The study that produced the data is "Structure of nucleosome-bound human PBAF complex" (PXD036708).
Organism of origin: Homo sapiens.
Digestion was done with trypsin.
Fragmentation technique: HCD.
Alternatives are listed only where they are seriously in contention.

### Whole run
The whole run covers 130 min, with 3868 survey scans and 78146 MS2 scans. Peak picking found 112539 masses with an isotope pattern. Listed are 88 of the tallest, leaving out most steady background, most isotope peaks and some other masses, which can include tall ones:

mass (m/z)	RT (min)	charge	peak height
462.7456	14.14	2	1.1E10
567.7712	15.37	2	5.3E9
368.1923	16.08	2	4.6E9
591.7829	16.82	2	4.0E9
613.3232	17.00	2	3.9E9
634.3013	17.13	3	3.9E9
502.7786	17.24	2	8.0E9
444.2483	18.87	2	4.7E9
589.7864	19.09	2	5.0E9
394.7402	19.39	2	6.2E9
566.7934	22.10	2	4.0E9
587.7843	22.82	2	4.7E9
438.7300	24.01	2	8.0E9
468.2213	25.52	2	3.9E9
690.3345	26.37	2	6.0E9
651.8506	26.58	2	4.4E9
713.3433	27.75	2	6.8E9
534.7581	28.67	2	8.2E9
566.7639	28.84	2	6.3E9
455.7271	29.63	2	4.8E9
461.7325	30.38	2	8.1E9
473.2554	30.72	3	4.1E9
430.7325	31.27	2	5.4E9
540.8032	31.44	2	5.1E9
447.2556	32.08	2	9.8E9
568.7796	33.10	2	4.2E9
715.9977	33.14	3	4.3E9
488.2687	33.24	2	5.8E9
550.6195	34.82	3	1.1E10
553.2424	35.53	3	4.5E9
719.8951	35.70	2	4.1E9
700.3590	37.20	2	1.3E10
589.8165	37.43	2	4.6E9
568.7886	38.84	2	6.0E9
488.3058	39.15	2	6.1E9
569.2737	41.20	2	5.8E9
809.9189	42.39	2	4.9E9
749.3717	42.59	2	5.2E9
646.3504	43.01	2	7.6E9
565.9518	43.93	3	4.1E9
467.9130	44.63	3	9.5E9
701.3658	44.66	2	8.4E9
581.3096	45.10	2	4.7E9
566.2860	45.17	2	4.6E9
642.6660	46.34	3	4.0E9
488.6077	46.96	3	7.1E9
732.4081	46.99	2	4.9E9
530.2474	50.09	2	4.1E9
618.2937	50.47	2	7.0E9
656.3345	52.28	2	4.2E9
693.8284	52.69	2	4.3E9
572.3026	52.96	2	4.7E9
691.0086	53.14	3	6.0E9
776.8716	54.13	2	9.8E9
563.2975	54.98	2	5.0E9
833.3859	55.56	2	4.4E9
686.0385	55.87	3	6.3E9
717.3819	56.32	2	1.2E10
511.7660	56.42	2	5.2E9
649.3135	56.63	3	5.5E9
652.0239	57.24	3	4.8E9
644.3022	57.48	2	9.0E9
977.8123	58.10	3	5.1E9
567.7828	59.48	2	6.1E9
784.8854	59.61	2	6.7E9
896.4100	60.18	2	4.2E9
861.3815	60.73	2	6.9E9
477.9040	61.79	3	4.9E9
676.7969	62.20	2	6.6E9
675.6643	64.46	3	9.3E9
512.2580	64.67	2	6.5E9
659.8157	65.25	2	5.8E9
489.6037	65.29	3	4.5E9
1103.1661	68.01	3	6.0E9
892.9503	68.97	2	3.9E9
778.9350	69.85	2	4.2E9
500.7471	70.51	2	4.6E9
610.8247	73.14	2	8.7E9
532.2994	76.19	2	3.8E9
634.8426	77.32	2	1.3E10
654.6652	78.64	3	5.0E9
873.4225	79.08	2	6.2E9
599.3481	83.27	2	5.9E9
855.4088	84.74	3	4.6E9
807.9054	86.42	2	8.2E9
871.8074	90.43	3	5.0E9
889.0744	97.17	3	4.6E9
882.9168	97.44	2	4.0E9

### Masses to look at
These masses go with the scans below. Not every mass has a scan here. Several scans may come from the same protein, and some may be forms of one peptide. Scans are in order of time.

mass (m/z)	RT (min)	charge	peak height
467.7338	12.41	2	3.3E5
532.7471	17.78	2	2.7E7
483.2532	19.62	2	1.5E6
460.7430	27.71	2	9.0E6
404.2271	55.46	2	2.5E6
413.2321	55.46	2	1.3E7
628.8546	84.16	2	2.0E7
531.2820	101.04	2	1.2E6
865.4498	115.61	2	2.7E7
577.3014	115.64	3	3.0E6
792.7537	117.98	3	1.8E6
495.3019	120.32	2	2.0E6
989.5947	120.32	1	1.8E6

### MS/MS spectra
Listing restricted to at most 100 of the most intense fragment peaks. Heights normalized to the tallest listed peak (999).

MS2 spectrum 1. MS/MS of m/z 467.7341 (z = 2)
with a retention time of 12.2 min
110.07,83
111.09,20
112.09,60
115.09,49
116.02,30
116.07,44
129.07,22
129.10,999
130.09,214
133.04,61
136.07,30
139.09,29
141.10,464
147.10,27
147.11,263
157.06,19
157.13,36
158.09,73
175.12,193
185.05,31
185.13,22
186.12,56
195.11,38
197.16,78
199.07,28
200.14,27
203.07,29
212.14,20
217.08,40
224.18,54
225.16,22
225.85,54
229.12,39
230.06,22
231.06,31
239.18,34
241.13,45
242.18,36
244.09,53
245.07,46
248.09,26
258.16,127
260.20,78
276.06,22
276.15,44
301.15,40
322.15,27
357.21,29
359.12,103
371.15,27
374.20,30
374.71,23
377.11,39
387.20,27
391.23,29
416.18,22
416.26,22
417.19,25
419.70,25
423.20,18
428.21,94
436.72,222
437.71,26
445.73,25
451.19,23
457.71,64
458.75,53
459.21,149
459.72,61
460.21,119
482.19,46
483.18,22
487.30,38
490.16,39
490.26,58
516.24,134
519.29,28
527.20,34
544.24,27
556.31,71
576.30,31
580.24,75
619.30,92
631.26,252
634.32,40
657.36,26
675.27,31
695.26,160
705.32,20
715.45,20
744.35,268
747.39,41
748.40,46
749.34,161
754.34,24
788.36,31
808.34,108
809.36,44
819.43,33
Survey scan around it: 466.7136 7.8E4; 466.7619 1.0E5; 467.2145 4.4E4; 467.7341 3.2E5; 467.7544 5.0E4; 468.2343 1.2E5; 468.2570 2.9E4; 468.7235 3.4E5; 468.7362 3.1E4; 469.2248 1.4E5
Ion assignments:
y1 +K 147.11
y2 +L 260.20
y3 +M 391.23
y4 +Q 519.29
y5 +D 634.32
y6 +D 749.34
b2 +K(+57.02)D 301.15
b3 +D 416.18
b4 +Q 544.24
b5 +M 675.27
b6 +L 788.36
y1-H2O 129.10
y1-NH3 130.09
y2-H2O 242.18
b4-NH3 527.20
a4 516.24
parent-NH3^2 459.21
Candidates, best first:
* K(+57.02)DDQMLK (0.70)
* (+57.02)-KDDQMLK (0.15)
The doubt is over which residue is modified.
From: Importin subunit alpha-1 (KPNA2, P52292)

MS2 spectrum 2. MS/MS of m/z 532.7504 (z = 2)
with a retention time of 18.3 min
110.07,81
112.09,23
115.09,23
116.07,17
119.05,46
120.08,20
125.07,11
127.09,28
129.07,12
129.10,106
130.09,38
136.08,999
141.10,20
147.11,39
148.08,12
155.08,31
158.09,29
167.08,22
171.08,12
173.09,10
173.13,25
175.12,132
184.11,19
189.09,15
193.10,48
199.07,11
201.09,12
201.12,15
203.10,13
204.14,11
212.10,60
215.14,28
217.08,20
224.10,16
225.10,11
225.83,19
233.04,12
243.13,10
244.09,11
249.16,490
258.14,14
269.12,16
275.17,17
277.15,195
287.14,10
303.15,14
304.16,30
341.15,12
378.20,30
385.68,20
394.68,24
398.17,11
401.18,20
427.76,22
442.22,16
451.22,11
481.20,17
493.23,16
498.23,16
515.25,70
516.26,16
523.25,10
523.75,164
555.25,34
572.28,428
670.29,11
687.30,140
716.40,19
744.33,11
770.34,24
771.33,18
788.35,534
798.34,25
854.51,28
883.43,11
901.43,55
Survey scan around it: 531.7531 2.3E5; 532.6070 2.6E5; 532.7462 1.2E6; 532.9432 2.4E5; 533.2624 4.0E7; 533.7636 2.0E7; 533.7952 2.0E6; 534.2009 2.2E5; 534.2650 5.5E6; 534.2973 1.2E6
Ion assignments:
y1 +R 175.12
y2 +E 304.16
y4 +PN 515.25
y5 +G 572.28
y6 +D 687.30
y7 +T 788.35
y7^2 394.68
y8 +L 901.43
y8^2 451.22
b2 +YL 277.15
b3 +T 378.20
b4 +D 493.23
y1-NH3 158.09
y2-NH3 287.14
y3-NH3 401.18
y4-NH3 498.23
y5-NH3 555.25
y7-H2O 770.34
y7-NH3 771.33
y7-H2O^2 385.68
y8-H2O 883.43
y8-H2O^2 442.22
a2 249.16
parent-H2O^2 523.75
GP-CO internal 127.09
GP internal 155.08
PN-CO internal 184.11
TD-CO internal 189.09
TD-H2O internal 199.07
PN internal 212.10
LT internal 215.14
TD internal 217.08
NE internal 244.09
GPN internal 269.12
PNE internal 341.15
GPNE internal 398.17
Imm-R-NH3 112.09
Imm-Y 136.08
Candidates, best first:
* YLTDGPNER (0.99)
From: Importin subunit alpha-1 (KPNA2, P52292)

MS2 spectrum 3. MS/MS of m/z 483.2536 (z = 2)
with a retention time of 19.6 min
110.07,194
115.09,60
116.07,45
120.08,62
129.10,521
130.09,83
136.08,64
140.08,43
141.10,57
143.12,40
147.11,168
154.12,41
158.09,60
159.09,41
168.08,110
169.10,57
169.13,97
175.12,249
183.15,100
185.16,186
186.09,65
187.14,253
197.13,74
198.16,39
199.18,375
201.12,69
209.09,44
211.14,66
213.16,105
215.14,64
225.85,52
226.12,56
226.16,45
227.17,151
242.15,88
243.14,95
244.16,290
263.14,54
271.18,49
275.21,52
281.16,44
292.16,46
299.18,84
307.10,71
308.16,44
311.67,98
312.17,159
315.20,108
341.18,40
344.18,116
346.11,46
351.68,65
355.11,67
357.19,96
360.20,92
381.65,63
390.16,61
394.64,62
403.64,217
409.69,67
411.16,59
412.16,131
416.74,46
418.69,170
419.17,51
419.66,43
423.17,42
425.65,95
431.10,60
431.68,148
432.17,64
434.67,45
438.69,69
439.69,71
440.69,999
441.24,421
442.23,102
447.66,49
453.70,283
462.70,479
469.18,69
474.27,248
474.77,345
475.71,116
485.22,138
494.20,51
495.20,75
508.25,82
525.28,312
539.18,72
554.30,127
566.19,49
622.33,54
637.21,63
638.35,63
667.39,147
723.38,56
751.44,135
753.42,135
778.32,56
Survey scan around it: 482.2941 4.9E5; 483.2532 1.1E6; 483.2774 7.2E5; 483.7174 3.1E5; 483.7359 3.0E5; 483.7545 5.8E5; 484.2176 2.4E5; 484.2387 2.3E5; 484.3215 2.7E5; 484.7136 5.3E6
Ion assignments:
y3 +PID 344.18
y4 +P 441.24
y7 +NPA 723.38
b2 +NK 243.14
b3 +N 357.19
b5 +PA 525.28
b5^2 263.14
b6 +P 622.33
b6^2 311.67
b7^2 +P 360.20
b8^2 +I 416.74
b2-NH3 226.12
b5-NH3 508.25
b7-NH3^2 351.68
Candidates, best first:
* NKNPAPPID (0.50)
* something else (0.50)
From: Importin subunit alpha-1 (KPNA2, P52292), if the peptide is right

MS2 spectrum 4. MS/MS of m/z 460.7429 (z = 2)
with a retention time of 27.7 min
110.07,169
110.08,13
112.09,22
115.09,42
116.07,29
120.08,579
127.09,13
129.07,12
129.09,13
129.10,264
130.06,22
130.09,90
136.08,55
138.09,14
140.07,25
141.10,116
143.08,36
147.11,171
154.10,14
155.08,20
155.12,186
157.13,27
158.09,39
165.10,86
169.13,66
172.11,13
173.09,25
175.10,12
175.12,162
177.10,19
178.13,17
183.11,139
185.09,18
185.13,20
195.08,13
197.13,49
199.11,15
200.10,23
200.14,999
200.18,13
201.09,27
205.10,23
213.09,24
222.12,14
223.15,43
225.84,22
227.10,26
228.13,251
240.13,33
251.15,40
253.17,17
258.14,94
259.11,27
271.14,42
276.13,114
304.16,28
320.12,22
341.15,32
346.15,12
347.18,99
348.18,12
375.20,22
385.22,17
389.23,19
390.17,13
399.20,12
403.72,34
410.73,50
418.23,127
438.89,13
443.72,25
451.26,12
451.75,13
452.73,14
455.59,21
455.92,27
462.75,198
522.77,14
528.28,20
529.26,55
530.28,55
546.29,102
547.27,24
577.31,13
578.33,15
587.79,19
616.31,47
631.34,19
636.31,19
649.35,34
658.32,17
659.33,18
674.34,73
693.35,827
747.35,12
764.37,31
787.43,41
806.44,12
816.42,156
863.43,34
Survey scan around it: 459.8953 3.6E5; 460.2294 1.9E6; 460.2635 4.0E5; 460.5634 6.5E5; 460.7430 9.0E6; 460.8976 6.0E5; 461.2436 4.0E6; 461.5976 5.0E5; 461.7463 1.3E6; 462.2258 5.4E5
Ion assignments:
y1 +K 147.11
y4 +AAE 418.23
y5 +Q 546.29
y6 +F 693.35
y6^2 347.18
y7 +I 806.44
y7^2 403.72
b2 +NI 228.13
b3 +F 375.20
y1-H2O 129.10
y1-NH3 130.09
y2-H2O 258.14
y5-H2O 528.28
y5-NH3 529.26
a2 200.14
AA-CO internal 115.09
AA internal 143.08
QA-CO internal 172.11
AE-CO internal 173.09
QA internal 200.10
AE internal 201.09
QAA internal 271.14
Imm-F 120.08
Candidates, best first:
* NIFQAAEK (0.98)
From: Importin subunit alpha-1 (KPNA2, P52292)

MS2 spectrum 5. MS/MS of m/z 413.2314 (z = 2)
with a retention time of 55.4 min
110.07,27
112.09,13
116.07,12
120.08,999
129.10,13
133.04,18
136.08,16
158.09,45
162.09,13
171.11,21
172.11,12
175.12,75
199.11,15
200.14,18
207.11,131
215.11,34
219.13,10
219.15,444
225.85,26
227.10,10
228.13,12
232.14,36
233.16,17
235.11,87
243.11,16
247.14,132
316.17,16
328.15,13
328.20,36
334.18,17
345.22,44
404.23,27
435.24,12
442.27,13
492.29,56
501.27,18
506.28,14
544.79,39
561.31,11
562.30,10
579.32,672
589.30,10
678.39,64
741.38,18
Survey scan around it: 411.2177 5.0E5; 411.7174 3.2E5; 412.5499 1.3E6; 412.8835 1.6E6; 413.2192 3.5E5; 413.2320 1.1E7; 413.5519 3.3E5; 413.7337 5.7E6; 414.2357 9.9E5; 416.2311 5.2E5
Ion assignments:
y1 +R 175.12
y2 +G 232.14
y3 +L 345.22
y4 +F 492.29
y5 +S 579.32
y6 +V 678.39
b2 +FV 247.14
b3 +S 334.18
y1-NH3 158.09
y2-NH3 215.11
y3-NH3 328.20
y5-H2O 561.31
y5-NH3 562.30
b3-H2O 316.17
a2 219.15
parent-H2O^2 404.23
LG internal 171.11
SF-CO internal 207.11
SF internal 235.11
Imm-R-NH3 112.09
Imm-F 120.08
Candidates, best first:
* FVSFLGR (0.99)
From: Importin subunit alpha-1 (KPNA2, P52292)

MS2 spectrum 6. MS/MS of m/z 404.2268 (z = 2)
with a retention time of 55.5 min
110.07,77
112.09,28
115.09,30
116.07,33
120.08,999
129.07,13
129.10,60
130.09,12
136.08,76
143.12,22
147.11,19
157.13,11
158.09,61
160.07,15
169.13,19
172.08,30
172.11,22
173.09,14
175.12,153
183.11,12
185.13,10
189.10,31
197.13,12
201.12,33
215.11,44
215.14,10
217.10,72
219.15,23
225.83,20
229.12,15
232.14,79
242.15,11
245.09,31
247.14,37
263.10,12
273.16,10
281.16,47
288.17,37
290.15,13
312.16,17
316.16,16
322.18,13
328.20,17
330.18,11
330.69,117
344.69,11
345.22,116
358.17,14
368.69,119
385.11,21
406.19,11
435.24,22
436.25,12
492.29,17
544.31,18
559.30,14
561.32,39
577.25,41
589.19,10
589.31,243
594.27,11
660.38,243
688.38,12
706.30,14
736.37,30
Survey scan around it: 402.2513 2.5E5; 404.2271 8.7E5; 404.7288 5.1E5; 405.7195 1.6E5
Compared with scan 5, the neutral mass is about 18.01 Da lighter. Recurring here: that scan's b2, y1, y2, y3 and y4. Moved by the same mass: that scan's b3 to 316.16, y5 to 561.32, y6 to 660.38.
Ion assignments:
y1 +R 175.12
y2 +G 232.14
y3 +L 345.22
y4 +F 492.29
y5 +S(-18.01) 561.32
y5^2 281.16
y6 +V 660.38
y6^2 330.69
b2 +FV 247.14
b3 +S(-18.01) 316.16
y1-NH3 158.09
y2-NH3 215.11
y3-NH3 328.20
y6-NH3^2 322.18
a2 219.15
a3 288.17
S(-18.01)F-CO internal 189.10
S(-18.01)F internal 217.10
Imm-R-NH3 112.09
Imm-F 120.08
Candidates, best first:
* FVS(-18.01)FLGR (0.90)
From: Importin subunit alpha-1 (KPNA2, P52292)

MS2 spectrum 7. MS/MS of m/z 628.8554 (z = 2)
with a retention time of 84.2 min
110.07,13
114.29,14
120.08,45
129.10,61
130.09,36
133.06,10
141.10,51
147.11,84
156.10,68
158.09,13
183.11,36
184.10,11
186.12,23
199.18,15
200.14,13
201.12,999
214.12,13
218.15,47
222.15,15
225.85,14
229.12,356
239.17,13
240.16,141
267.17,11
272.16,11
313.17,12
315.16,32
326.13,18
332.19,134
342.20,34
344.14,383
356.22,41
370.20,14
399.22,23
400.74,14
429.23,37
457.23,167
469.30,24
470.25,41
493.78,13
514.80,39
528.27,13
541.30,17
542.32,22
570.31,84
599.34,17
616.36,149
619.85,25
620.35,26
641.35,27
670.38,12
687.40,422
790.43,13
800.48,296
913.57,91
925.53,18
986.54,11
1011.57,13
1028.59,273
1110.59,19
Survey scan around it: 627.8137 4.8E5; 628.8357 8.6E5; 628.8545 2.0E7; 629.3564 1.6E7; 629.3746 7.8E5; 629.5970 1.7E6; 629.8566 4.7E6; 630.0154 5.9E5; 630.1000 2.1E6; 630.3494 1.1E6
Ion assignments: none made
Candidates, best first: not identified

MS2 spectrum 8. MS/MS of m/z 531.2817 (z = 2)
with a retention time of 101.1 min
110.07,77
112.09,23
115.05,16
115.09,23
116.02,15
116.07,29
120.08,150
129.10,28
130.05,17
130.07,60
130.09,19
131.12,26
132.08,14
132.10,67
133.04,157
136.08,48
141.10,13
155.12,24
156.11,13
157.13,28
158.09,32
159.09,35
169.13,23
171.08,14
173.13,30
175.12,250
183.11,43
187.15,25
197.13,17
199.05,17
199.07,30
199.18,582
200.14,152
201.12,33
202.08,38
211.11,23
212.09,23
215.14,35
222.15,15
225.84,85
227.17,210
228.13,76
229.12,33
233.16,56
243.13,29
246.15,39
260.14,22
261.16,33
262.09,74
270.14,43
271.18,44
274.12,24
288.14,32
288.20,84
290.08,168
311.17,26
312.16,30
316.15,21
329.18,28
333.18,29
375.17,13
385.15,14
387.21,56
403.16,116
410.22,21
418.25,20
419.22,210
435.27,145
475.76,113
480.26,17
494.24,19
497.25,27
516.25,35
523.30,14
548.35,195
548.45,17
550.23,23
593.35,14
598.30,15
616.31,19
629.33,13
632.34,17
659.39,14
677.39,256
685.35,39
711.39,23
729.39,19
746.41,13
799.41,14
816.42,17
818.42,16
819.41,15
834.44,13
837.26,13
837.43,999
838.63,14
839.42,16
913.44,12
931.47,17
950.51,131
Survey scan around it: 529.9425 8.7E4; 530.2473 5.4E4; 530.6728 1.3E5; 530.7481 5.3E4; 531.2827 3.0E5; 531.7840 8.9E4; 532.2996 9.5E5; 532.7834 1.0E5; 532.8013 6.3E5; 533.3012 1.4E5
Ion assignments:
y1 +L 132.10
y2 +N 246.15
y3 +S 333.18
y7 834.44
b2 +NL 228.13
b3 +T 329.18
b5 +WT 616.31
b6 +L 729.39
b7 +S 816.42
y2-NH3 229.12
y3-NH3 316.15
b2-NH3 211.11
b3-H2O 311.17
b3-NH3 312.16
b4-H2O 497.25
b5-H2O 598.30
b6-H2O 711.39
b7-NH3 799.41
b8-NH3 913.44
a2 200.14
Imm-W 159.09
Candidates, best first:
* NLTWTLSNL (0.85)
* something else (0.15)
From: Importin subunit alpha-1 (KPNA2, P52292) (or a close relative)

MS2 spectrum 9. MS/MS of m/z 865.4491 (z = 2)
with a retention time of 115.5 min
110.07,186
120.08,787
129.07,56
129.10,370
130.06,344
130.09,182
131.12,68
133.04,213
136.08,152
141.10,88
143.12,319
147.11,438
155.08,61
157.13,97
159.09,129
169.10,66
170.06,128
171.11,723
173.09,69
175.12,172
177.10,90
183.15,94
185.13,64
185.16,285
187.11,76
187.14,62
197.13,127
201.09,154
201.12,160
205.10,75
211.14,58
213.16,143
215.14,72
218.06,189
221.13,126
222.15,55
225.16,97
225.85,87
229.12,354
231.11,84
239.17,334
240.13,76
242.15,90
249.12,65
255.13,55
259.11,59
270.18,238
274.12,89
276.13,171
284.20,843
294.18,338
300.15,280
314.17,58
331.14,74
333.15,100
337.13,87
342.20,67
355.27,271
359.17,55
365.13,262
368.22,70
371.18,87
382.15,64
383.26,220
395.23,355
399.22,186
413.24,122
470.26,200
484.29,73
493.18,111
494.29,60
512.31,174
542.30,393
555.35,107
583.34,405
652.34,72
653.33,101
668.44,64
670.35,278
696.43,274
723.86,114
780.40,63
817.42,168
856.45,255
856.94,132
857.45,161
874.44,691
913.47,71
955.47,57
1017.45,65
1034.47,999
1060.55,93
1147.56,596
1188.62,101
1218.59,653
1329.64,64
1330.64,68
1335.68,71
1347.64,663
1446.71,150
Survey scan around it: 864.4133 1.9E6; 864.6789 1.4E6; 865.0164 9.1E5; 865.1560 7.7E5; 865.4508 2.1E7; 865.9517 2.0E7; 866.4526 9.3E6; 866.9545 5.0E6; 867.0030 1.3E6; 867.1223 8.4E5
Ion assignments:
y1 +K 147.11
y2 +F 294.18
y3 +T 395.23
y4 +F 542.30
y5 +Q 670.35
y6 +F 817.42
y7 +G 874.44
y8 +C(+57.02) 1034.47
y9 +L 1147.56
y10 +A 1218.59
y11 +E 1347.64
y12 +V 1446.71
y12^2 723.86
y13^2 +L 780.40
b2 +IG 171.11
b3 +L 284.20
b4 +V 383.26
b5 +E 512.31
b6 +A 583.34
b7 +L 696.43
b8 +C(+57.02) 856.45
b9 +G 913.47
b10 +F 1060.55
b12 +QF 1335.68
y1-H2O 129.10
y1-NH3 130.09
y5-H2O 652.34
y5-NH3 653.33
y8-NH3 1017.45
y11-H2O 1329.64
b5-H2O 494.29
a2 143.12
a4 355.27
a6 555.35
a7 668.44
parent-NH3^2 856.94
EA-CO internal 173.09
GF-CO internal 177.10
LV-CO internal 185.16
EA internal 201.09
VE-CO internal 201.12
GF internal 205.10
LV internal 213.16
C(+57.02)G internal 218.06
FT-CO internal 221.13
VE internal 229.12
FT-H2O internal 231.11
FT internal 249.12
GLV internal 270.18
LC(+57.02) internal 274.12
FQ internal 276.13
VEA internal 300.15
EAL internal 314.17
LC(+57.02)G internal 331.14
GFQ internal 333.15
LVE internal 342.20
C(+57.02)GF internal 365.13
GLVE internal 399.22
LVEA internal 413.24
C(+57.02)GFQ internal 493.18
Imm-F 120.08
Imm-C(cam) 133.04
parent-NH3^2+i 857.45
y11-H2O+i 1330.64
Candidates, best first:
* IGLVEALC(+57.02)GFQFTFK (0.99)
From: DnaJ homolog subfamily A member 2 (DNAJA2, O60884)

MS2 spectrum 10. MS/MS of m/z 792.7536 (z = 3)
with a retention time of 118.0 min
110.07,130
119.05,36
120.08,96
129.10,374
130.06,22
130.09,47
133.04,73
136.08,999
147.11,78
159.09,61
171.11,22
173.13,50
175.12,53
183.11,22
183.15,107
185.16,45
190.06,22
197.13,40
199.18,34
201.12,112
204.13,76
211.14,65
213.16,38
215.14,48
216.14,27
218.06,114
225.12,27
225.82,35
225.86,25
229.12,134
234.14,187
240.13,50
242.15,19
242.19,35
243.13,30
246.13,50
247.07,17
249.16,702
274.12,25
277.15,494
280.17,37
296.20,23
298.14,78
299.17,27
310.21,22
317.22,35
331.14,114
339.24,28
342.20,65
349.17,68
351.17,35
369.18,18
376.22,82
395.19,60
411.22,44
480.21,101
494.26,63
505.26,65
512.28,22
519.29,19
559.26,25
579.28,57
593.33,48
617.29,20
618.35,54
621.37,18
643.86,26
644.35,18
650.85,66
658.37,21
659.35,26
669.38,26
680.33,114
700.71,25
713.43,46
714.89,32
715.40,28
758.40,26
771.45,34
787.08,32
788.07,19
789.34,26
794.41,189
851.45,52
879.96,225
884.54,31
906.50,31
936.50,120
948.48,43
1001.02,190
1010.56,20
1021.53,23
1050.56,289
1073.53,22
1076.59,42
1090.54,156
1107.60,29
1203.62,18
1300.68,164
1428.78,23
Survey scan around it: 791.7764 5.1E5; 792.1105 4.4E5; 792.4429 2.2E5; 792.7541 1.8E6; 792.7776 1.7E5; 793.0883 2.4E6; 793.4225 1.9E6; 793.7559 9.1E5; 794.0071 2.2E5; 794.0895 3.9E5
Ion assignments: none made
Candidates, best first: unidentified

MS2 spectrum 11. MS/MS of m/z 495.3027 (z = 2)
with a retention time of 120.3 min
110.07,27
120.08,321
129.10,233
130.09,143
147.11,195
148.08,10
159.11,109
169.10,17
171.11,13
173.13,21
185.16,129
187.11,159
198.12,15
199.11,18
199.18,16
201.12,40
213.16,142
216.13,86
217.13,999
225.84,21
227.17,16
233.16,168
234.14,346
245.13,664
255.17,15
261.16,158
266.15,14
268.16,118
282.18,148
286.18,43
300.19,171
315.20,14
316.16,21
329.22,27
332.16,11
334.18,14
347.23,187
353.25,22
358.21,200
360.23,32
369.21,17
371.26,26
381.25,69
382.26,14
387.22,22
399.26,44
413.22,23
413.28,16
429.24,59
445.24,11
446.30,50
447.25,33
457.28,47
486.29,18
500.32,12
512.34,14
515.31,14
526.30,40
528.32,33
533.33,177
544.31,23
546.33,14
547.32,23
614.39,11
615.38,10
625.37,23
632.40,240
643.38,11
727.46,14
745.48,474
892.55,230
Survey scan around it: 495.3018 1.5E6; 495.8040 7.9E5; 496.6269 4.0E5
Ion assignments:
y1 +K 147.11
y2 +S 234.14
y3 +L 347.23
y4 +V 446.30
y5 +S 533.33
y6 +V 632.40
y7 +L 745.48
y8 +F 892.55
b2 +PF 245.13
b3 +L 358.21
b4 +V 457.28
b5 +S 544.31
b6 +V 643.38
y1-H2O 129.10
y1-NH3 130.09
y2-H2O 216.13
y3-H2O 329.22
y5-H2O 515.31
y6-H2O 614.39
y7-H2O 727.46
b5-H2O 526.30
b6-H2O 625.37
a2 217.13
a6 615.38
parent-H2O^2 486.29
VS-CO internal 159.11
VS-H2O internal 169.10
LS-CO internal 173.13
LV-CO internal 185.16
VS internal 187.11
LS internal 201.12
LV internal 213.16
FL-CO internal 233.16
FL internal 261.16
VSV-H2O internal 268.16
LVS-H2O internal 282.18
VSV internal 286.18
LVS internal 300.19
FLV internal 360.23
SVLS internal 387.22
LVSV internal 399.26
Imm-F 120.08
Candidates, best first:
* PFLVSVLSK (0.99)
From: Importin subunit alpha-1 (KPNA2, P52292)

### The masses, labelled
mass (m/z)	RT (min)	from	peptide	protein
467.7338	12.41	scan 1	K(+57.02)DDQMLK (site uncertain)	KPNA2
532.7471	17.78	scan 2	YLTDGPNER	KPNA2
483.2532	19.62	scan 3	NKNPAPPID (uncertain)	KPNA2, if the peptide is right
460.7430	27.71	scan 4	NIFQAAEK	KPNA2
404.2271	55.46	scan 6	FVS(-18.01)FLGR	KPNA2
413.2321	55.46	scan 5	FVSFLGR	KPNA2
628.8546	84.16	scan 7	unlabelled	-
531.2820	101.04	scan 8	NLTWTLSNL	KPNA2 (or a close relative)
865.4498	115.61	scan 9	IGLVEALC(+57.02)GFQFTFK	DNAJA2
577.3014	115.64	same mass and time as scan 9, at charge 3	IGLVEALC(+57.02)GFQFTFK	DNAJA2
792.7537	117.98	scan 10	unlabelled	-
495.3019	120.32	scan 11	PFLVSVLSK	KPNA2
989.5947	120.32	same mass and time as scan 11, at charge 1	PFLVSVLSK	KPNA2

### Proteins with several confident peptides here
- Scans 1, 2, 4, 5, 6, 8 and 11: 6 peptides of Importin subunit alpha-1 (KPNA2, P52292). These scans cover residues 43-49, 124-130, 228-236, 277-285, 380-388 and 446-453 of its 529 residues. 1 of the peptides could also come from a close relative. Scan 3 may belong here too.